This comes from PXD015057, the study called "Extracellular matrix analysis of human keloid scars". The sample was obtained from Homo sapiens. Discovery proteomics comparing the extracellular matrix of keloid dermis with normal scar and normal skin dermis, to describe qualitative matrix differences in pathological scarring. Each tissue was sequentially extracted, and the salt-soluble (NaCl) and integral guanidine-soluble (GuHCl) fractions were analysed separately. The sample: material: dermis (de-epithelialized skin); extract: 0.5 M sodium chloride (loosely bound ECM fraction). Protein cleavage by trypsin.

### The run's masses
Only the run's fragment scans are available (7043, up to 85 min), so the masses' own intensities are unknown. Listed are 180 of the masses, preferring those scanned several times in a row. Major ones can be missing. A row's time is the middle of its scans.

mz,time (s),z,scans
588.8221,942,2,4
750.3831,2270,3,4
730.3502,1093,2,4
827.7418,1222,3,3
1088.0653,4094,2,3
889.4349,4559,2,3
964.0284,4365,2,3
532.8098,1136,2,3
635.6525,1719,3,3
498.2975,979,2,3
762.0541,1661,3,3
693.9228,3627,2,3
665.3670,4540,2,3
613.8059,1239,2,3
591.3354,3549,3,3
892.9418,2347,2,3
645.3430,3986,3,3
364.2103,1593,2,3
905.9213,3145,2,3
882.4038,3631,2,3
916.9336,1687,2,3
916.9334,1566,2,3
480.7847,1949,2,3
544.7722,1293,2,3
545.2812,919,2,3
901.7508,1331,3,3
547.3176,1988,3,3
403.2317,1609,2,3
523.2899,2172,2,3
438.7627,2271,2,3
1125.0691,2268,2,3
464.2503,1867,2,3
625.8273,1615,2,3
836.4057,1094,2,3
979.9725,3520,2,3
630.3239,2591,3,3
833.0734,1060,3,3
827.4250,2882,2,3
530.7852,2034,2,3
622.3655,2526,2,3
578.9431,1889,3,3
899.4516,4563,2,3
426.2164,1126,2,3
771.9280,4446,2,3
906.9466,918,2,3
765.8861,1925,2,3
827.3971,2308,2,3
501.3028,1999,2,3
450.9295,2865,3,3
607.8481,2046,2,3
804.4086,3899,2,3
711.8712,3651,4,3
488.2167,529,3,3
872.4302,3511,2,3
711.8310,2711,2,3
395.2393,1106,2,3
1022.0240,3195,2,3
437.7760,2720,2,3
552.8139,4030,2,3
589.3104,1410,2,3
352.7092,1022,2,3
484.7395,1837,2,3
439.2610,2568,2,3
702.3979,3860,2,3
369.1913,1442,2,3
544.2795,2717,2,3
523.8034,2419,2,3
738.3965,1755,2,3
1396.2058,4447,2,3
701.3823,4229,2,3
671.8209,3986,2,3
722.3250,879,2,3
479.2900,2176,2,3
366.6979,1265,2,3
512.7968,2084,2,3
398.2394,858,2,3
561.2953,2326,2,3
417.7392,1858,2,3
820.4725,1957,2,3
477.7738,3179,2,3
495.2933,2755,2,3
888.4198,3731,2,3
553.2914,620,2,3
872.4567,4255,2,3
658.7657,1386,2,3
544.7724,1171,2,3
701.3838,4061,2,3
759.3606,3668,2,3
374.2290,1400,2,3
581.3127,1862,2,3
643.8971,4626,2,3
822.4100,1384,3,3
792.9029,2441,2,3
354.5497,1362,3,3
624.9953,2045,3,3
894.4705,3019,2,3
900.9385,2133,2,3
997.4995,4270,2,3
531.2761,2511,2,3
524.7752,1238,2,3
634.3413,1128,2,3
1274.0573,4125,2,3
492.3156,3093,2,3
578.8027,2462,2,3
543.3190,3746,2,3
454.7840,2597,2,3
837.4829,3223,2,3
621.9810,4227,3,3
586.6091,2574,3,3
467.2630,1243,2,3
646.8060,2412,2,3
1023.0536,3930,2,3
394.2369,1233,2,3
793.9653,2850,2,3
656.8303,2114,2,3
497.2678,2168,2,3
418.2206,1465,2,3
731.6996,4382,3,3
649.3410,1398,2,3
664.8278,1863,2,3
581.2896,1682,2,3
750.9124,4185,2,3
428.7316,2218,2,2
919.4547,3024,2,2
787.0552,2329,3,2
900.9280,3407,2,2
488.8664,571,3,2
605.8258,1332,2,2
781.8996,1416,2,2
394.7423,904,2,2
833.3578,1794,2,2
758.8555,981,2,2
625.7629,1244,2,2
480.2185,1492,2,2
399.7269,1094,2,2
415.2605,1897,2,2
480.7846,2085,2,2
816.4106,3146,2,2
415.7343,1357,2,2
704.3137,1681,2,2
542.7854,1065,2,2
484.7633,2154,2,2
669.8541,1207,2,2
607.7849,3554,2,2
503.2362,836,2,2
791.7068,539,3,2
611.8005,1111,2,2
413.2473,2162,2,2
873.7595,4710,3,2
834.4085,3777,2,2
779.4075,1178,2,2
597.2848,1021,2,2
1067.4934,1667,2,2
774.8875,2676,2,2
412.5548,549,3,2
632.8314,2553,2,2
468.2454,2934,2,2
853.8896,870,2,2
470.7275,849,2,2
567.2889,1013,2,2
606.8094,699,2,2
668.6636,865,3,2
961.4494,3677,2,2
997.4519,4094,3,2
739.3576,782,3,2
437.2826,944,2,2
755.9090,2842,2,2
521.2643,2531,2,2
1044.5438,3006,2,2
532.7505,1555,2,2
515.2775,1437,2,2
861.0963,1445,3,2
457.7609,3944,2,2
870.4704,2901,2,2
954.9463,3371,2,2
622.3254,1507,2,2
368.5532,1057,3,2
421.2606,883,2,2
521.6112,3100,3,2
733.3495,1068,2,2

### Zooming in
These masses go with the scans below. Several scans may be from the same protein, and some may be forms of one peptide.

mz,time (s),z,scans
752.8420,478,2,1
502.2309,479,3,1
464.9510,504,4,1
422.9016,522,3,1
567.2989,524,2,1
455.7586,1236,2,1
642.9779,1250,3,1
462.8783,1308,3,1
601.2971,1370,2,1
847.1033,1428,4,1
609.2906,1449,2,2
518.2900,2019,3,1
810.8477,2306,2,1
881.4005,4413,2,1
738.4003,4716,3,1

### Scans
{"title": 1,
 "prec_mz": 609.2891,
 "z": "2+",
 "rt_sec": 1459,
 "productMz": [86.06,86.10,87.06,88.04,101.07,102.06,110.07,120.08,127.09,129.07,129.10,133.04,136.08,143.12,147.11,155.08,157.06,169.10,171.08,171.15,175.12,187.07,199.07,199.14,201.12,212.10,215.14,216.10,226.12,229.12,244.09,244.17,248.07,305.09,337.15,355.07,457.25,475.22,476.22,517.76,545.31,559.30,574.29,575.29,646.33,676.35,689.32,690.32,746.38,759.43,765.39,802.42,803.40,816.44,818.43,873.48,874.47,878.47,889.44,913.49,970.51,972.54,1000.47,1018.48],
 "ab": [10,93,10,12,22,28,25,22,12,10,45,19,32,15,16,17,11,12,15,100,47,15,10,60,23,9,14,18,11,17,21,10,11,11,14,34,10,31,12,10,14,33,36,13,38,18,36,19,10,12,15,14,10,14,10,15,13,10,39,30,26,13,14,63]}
Peak assignments: 86.10 immonium L/I, 133.04 a1, 175.12 y1, 212.10 int GPG, 248.07 b2, 305.09 b3, 457.25 y9(2+), 559.30 y5, 646.33 y6, 759.43 y7, 816.44 y8, 913.49 y9, 970.51 y10
Potential peptides:
  C[Carbamidomethyl]SGPGLSPGMVR: 0.99
Protein: Filamin-A (FLNA, P21333)

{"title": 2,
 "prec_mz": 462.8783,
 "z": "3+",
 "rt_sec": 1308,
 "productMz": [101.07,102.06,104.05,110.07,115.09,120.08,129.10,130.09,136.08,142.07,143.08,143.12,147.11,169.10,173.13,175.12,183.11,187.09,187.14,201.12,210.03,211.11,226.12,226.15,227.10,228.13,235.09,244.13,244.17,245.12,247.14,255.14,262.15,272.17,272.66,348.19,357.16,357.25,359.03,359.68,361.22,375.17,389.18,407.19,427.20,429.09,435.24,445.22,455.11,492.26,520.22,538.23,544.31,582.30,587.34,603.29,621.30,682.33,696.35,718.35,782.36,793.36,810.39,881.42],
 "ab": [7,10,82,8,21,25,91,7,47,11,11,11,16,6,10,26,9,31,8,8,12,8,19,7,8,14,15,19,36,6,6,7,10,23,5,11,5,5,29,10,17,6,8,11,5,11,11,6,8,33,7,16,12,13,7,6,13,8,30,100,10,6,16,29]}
Peak assignments: 102.06 immonium E, 104.05 immonium M, 136.08 immonium Y, 175.12 y1, 235.09 a2, 245.12 y2-NH3, 262.15 y2, 359.68 y6(2+), 361.22 y3, 375.17 int MDK, 407.19 int DKY, 492.26 y4, 538.23 int MDKY, 603.29 y5-H2O, 621.30 y5, 718.35 y6, 881.42 y7
Potential peptides:
  MMDKYPEMVSR: 0.99
Protein: Mast cell carboxypeptidase A (CPA3, P15088)

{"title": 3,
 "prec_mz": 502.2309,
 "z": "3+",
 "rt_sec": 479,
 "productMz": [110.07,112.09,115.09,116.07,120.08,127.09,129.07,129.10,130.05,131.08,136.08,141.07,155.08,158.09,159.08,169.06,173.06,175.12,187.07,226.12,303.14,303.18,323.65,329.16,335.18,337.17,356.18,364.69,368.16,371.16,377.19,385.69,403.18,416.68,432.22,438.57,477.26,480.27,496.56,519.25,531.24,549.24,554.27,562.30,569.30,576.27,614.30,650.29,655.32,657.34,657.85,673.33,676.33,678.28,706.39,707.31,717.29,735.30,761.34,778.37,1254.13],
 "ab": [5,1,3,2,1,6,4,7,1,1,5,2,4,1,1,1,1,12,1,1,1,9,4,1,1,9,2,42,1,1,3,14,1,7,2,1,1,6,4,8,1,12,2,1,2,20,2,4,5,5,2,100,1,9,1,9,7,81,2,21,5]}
Peak assignments: 112.09 immonium R-NH3, 127.09 int GP-CO, 129.07 int GA, 136.08 immonium Y, 155.08 int GP, 158.09 y1-NH3, 159.08 int EG-CO, 169.06 int EG-H2O, 173.06 int GD, 175.12 y1, 187.07 int EG, 303.18 y3, 329.16 int RGD, 337.17 y7(2+), 368.16 b7(2+), 371.16 int PGSE, 377.19 b3, 385.69 y8(2+), 416.68 b8(2+), 432.22 y4, 496.56 precursor-NH3(3+), 519.25 y5, 549.24 b5, 576.27 y6, 650.29 a6, 655.32 y7-H2O, 673.33 y7, 678.28 b6, 707.31 a7, 717.29 b7-H2O, 735.30 b7
Potential peptides:
  GYRGDEGPPGSEGAR: 0.99
Protein: Collagen alpha-1(VI) chain (COL6A1, P12109)

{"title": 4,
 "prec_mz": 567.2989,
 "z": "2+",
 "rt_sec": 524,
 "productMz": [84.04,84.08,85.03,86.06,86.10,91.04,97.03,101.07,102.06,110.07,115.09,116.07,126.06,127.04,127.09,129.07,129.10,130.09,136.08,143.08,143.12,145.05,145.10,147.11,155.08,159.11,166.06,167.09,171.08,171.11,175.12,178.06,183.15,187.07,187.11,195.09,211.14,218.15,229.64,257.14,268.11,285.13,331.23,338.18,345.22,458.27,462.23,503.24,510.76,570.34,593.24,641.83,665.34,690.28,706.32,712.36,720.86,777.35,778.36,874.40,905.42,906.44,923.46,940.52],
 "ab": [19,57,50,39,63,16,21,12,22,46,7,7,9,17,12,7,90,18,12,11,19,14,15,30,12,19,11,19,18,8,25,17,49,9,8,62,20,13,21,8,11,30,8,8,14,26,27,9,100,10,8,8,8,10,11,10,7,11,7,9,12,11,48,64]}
Peak assignments: 84.04 immonium E-H2O, 84.08 immonium K-NH3, 86.10 immonium L/I, 102.06 immonium E, 110.07 immonium H, 129.10 y1-H2O, 130.09 y1-NH3, 147.11 y1, 183.15 a2, 211.14 b2, 218.15 y2, 331.23 y3, 462.23 y8(2+), 510.76 y9(2+), 690.28 int PPNHED, 706.32 int PNHEDL, 712.36 y6, 923.46 y8
Potential peptides:
  LPPNHEDLAK: 0.99
Protein: Mast cell carboxypeptidase A (CPA3, P15088)

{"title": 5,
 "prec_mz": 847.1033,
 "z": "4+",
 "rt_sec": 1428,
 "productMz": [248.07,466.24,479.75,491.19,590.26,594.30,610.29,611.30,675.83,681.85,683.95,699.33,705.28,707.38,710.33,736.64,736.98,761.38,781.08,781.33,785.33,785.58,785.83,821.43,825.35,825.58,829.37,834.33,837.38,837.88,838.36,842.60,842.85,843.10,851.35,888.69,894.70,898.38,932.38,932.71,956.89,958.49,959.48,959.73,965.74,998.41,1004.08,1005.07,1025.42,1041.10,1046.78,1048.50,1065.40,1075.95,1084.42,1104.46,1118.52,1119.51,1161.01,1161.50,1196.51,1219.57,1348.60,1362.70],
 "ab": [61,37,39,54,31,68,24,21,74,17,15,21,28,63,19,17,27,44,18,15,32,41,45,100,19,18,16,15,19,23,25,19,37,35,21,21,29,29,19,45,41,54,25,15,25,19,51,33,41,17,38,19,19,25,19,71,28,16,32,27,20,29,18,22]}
Peak assignments: 248.07 b2, 466.24 y4, 479.75 y8(2+), 491.19 b4, 590.26 b5, 594.30 y5, 610.29 y10(2+), 705.28 b6, 707.38 y6, 710.33 y12(2+), 821.43 y7, 834.33 b7, 898.38 y15(2+), 958.49 y8, 1065.40 b9, 1118.52 y9, 1219.57 y10, 1348.60 y11
Potential peptides:
  SC[Carbamidomethyl]KDVDEC[Carbamidomethyl]ALGTHN[Deamidated]C[Carbamidomethyl]SEAETC[Carbamidomethyl]HNIQGSFR selected as M+2: 0.50
  SC[Carbamidomethyl]KDVDEC[Carbamidomethyl]ALGTHNC[Carbamidomethyl]SEAETC[Carbamidomethyl]HNIQGSFR selected as M+3: 0.40
Either deamidation, or the instrument picked a heavier isotope.
Protein: Fibulin-2 (FBLN2, P98095)

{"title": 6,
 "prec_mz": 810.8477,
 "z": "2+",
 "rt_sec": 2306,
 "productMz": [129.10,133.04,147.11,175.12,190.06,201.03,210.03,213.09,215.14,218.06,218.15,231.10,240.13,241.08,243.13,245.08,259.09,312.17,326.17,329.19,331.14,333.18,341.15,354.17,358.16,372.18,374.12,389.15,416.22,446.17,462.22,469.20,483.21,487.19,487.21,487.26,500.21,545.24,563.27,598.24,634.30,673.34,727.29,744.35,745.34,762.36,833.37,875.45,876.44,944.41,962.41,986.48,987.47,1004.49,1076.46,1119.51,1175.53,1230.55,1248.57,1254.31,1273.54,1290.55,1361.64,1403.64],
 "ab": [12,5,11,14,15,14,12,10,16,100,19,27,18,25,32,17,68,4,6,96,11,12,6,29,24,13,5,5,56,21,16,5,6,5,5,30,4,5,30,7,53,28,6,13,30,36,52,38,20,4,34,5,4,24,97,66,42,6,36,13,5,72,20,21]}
Peak assignments: 133.04 immonium C(cam), 175.12 y1, 190.06 a2, 218.06 b2, 312.17 y3-NH3, 329.19 y3, 331.14 b3, 389.15 int C[Carbamidomethyl]ID, 416.22 y4, 446.17 b4, 487.26 y5, 545.24 b5, 673.34 y6, 833.37 y7, 944.41 y8-H2O, 962.41 y8, 1076.46 y9, 1175.53 y10, 1290.55 y11, 1403.64 y12
Potential peptides:
  GC[Carbamidomethyl]IDVNEC[Carbamidomethyl]WASPGR: 0.99
Protein: Fibulin-2 (FBLN2, P98095)

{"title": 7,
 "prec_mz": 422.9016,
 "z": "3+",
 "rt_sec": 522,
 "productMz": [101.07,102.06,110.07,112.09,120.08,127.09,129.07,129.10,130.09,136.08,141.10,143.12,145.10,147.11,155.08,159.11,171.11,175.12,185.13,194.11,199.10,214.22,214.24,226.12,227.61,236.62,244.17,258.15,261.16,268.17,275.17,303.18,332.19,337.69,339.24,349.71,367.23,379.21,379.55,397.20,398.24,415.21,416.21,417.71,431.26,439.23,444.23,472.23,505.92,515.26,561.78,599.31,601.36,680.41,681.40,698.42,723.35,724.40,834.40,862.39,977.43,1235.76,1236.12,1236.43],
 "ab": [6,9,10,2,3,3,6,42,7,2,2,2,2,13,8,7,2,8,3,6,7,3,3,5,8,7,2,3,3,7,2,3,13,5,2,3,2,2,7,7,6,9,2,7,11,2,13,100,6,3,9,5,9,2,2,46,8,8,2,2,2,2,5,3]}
Peak assignments: 101.07 immonium Q, 112.09 immonium R-NH3, 127.09 int GP-CO, 129.10 y1-H2O, 130.09 y1-NH3, 143.12 int GI-CO, 147.11 y1, 155.08 int GP, 171.11 int GI, 199.10 b4-H2O(2+), 227.61 b5-H2O(2+), 236.62 b5(2+), 258.15 y2-NH3, 268.17 int PGI, 275.17 y2, 332.19 y3, 349.71 y7(2+), 397.20 b4-H2O, 398.24 y8(2+), 415.21 b4, 431.26 y4, 444.23 a5, 472.23 b5, 601.36 y6, 681.40 y7-NH3, 698.42 y7, 723.35 b8
Potential peptides:
  RGNSGPPGIVGQK: 0.99
Protein: Collagen alpha-3(VI) chain (COL6A3, P12111)

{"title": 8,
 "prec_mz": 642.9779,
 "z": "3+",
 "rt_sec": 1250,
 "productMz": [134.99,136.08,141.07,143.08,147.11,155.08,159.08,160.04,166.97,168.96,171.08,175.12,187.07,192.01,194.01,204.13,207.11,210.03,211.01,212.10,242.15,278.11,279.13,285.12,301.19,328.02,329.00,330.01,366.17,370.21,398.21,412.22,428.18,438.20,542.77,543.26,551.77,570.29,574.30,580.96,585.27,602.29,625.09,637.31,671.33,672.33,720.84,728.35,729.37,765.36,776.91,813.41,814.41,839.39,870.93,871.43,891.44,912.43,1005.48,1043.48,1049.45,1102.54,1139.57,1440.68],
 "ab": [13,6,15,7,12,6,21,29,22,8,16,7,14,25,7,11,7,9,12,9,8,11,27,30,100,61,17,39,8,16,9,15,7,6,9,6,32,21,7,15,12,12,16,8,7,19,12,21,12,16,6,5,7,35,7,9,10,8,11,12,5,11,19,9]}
Peak assignments: 147.11 y1, 159.08 a2, 187.07 b2, 204.13 y2, 279.13 y6-NH3(2+), 285.12 int P[Oxidation]GN, 301.19 y3, 398.21 y4-H2O, 412.22 int P[Oxidation]GP[Oxidation]K, 570.29 y12(2+), 580.96 y18(3+), 602.29 int P[Oxidation]GNIGF, 637.31 precursor-NH3(3+), 671.33 y7, 672.33 y14(2+), 728.35 y8, 814.41 y17(2+), 870.93 y18(2+), 871.43 y18(2+) M+1, 1139.57 y12
Potential peptides:
  GEP[Oxidation]GNIGFP[Oxidation]GP[Oxidation]KGPTGDPGK: 0.40
Protein: Collagen alpha-2(I) chain (COL1A2, P08123), if the peptide is right

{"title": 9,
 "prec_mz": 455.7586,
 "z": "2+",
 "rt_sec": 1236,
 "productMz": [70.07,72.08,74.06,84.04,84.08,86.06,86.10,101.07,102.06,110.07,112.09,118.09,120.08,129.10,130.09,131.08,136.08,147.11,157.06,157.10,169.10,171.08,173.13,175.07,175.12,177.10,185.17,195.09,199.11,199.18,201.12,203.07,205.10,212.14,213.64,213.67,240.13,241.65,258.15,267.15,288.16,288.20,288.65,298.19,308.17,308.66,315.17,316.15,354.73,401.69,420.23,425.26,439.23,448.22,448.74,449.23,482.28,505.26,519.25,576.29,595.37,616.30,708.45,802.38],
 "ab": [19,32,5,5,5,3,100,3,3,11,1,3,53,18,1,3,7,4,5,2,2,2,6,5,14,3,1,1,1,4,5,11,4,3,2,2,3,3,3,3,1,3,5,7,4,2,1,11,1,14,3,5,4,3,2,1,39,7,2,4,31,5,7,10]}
Peak assignments: 86.10 immonium L/I, 110.07 immonium H, 112.09 immonium R-NH3, 175.07 a2, 175.12 y1, 195.09 int GH, 203.07 b2, 241.65 y4(2+), 288.16 a3, 288.20 y2, 298.19 y5(2+), 308.17 int LGH, 316.15 b3, 354.73 y6(2+), 425.26 y3, 482.28 y4, 595.37 y5, 708.45 y6
Potential peptides:
  SDILGHLR: 0.99
Protein: Collagen alpha-3(VI) chain (COL6A3, P12111)

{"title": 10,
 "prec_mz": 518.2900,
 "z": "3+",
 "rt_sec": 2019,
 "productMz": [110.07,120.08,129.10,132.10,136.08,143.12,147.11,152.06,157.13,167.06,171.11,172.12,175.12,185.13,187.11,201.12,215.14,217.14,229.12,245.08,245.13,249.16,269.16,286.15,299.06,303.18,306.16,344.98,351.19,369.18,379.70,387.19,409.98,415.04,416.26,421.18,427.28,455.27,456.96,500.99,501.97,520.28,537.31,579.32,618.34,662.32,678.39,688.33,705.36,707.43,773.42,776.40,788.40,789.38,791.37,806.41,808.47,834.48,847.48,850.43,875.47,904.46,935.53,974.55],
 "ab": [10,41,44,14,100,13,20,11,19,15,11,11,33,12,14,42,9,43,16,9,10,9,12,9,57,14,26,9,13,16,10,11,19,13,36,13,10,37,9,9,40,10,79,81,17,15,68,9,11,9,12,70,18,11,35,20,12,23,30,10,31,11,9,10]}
Peak assignments: 136.08 immonium Y, 175.12 y1, 286.15 y2-NH3, 303.18 y2, 351.19 b6-H2O(2+), 379.70 b7-H2O(2+), 416.26 y3, 427.28 a4, 455.27 b4, 579.32 y4, 618.34 b5, 678.39 y5, 776.40 b7, 834.48 y7, 847.48 a8, 875.47 b8, 935.53 y8, 974.55 b9
Potential peptides:
  RLNAYTGVVYLQR: 0.99
Protein: Fibulin-2 (FBLN2, P98095)

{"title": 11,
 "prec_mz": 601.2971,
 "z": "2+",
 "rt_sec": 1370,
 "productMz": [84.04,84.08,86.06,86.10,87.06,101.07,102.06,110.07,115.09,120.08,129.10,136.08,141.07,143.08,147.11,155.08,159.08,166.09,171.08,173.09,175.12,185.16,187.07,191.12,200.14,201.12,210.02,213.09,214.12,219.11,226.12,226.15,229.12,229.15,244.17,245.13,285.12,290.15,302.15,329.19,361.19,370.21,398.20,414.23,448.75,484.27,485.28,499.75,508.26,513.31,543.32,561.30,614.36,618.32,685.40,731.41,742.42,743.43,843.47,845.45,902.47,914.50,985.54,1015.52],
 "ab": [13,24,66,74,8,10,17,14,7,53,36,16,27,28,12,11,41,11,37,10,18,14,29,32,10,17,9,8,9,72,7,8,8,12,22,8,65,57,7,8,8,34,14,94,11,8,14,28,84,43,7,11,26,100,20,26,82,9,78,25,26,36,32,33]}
Peak assignments: 84.04 immonium E-H2O, 84.08 immonium K-NH3, 86.10 immonium L/I, 87.06 immonium N, 102.06 immonium E, 120.08 immonium F, 129.10 y1-H2O, 147.11 y1, 159.08 a2, 187.07 b2, 226.15 y2-H2O, 244.17 y2, 285.12 int P[Oxidation]GN, 398.20 int P[Oxidation]GNI, 414.23 y4, 499.75 y10-NH3(2+), 508.26 y10(2+), 561.30 y5, 618.32 y6, 731.41 y7, 845.45 y8, 902.47 y9, 1015.52 y10
Potential peptides:
  GEP[Oxidation]GNIGFP[Oxidation]GPK: 0.75
Protein: Collagen alpha-2(I) chain (COL1A2, P08123), if the peptide is right

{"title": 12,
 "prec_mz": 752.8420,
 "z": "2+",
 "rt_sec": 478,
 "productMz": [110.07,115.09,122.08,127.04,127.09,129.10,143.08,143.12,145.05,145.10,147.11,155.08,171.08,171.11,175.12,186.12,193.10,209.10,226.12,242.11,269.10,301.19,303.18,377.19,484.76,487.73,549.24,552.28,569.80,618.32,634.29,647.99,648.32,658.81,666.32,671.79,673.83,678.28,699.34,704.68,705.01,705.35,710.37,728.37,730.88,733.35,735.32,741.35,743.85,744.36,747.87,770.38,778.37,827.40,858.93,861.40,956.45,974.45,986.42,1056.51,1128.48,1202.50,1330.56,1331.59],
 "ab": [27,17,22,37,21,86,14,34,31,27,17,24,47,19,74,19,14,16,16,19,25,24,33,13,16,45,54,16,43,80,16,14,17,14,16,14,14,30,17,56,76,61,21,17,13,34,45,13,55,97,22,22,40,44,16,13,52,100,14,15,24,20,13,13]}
Same neutral mass as scan 3, at another charge and at about the same time. Recurring here: that scan's b3, b5, b6, b7, y1 and y3.
Peak assignments: 175.12 y1, 193.10 a2, 242.11 int PGS, 303.18 y3, 377.19 b3, 549.24 b5, 634.29 y13-NH3(2+), 678.28 b6, 735.32 b7, 743.85 precursor-H2O(2+), 770.38 y8, 827.40 y9, 956.45 y10, 986.42 b10, 1128.48 y12, 1202.50 b12, 1330.56 b14
Potential peptides:
  GYRGDEGPPGSEGAR: 0.99
Protein: Collagen alpha-1(VI) chain (COL6A1, P12109)

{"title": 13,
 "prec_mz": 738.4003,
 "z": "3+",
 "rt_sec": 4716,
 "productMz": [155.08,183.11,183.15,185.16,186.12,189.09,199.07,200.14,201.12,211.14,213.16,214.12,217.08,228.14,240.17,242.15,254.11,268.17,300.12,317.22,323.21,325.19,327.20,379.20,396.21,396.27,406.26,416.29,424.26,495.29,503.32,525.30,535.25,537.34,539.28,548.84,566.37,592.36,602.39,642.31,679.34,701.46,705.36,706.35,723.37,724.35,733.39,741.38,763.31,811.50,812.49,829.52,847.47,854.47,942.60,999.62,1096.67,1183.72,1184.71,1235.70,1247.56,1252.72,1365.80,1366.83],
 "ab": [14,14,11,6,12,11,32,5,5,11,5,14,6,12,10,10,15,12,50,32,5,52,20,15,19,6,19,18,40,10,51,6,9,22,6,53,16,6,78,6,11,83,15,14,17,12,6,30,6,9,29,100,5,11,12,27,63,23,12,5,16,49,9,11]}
Peak assignments: none made
Potential peptides: unknown

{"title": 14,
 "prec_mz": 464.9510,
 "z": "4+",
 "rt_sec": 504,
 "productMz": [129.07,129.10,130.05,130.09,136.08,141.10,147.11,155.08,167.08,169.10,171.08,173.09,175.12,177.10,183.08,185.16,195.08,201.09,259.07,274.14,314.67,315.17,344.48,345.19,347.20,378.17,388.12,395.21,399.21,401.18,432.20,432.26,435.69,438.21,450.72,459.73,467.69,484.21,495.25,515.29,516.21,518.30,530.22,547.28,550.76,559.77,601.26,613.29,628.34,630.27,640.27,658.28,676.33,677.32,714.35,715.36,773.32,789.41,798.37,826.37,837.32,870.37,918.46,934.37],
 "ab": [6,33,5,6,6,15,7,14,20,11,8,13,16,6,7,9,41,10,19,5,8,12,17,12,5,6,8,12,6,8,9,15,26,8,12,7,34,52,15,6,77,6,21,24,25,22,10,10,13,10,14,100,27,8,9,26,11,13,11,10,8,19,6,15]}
Peak assignments: 175.12 y1, 344.48 y8(3+), 378.17 b7(2+), 399.21 y3, 401.18 b3, 435.69 y7-CH4SO(2+), 467.69 y7(2+), 484.21 y8-CH4SO(2+), 516.21 y8(2+), 530.22 b4, 601.26 b5, 613.29 y5-CH4SO, 640.27 b6-H2O, 658.28 b6, 773.32 y6-CH4SO, 798.37 a8, 826.37 b8, 837.32 y6, 870.37 y7-CH4SO, 934.37 y7
Potential peptides:
  ERDEAGPAPPC[Carbamidomethyl]MM[Oxidation]HSR: 0.60
  ERDEAGPAPPC[Carbamidomethyl]M[Oxidation]MHSR: 0.35
The site of the modification is ambiguous.
Protein: Tubulointerstitial nephritis antigen-like (TINAGL1, Q9GZM7)

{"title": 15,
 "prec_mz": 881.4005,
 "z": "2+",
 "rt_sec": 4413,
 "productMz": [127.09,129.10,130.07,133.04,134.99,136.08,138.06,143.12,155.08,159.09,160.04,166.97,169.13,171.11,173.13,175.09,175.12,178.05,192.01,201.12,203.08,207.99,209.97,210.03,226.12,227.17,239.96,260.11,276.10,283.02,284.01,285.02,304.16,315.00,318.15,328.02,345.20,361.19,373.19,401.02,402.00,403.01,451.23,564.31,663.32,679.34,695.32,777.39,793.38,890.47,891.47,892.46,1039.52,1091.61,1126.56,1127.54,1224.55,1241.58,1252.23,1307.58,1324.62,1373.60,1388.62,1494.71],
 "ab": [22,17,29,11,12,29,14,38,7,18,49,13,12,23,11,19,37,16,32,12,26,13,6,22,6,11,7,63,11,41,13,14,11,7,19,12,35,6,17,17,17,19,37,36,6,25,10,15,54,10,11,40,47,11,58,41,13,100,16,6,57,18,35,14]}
Peak assignments: 175.12 y1, 304.16 y2, 451.23 y3, 564.31 y4, 679.34 y5, 892.46 y7
Potential peptides:
  FDIEM[Oxidation]SMRGDIFER: 0.65
  FDIEMSM[Oxidation]RGDIFER: 0.25
The site of the modification is ambiguous.
Protein: Neurolysin, mitochondrial (NLN, Q9BYT8)

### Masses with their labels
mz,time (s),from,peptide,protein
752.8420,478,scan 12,GYRGDEGPPGSEGAR,COL6A1
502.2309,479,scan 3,GYRGDEGPPGSEGAR,COL6A1
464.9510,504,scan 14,ERDEAGPAPPC[Carbamidomethyl]MM[Oxidation]HSR (site uncertain),TINAGL1
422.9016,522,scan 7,RGNSGPPGIVGQK,COL6A3
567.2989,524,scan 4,LPPNHEDLAK,CPA3
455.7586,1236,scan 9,SDILGHLR,COL6A3
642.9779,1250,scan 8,GEP[Oxidation]GNIGFP[Oxidation]GP[Oxidation]KGPTGDPGK (only a guess),"COL1A2, if the peptide is right"
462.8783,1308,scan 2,MMDKYPEMVSR,CPA3
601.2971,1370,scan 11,GEP[Oxidation]GNIGFP[Oxidation]GPK (uncertain),"COL1A2, if the peptide is right"
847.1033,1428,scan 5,SC[Carbamidomethyl]KDVDEC[Carbamidomethyl]ALGTHN[Deamidated]C[Carbamidomethyl]SEAETC[Carbamidomethyl]HNIQGSFR selected as M+2 (uncertain),FBLN2
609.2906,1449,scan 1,C[Carbamidomethyl]SGPGLSPGMVR,FLNA
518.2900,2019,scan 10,RLNAYTGVVYLQR,FBLN2
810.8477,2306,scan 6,GC[Carbamidomethyl]IDVNEC[Carbamidomethyl]WASPGR,FBLN2
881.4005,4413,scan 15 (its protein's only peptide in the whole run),FDIEM[Oxidation]SMRGDIFER (site uncertain),NLN (rests on one peptide)
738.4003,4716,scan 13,no label,-

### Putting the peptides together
- Scans 2 and 4: 2 peptides of Mast cell carboxypeptidase A (CPA3, P15088). These scans cover residues 132-142 and 320-329 of its 417 residues.
- Scans 5, 6 and 10: 3 peptides of Fibulin-2 (FBLN2, P98095). These scans cover residues 898-911, 1022-1050 and 1134-1146 of its 1184 residues.
- Scans 7 and 9: 2 peptides of Collagen alpha-3(VI) chain (COL6A3, P12111). These scans cover residues 700-707 and 2343-2355 of its 3177 residues.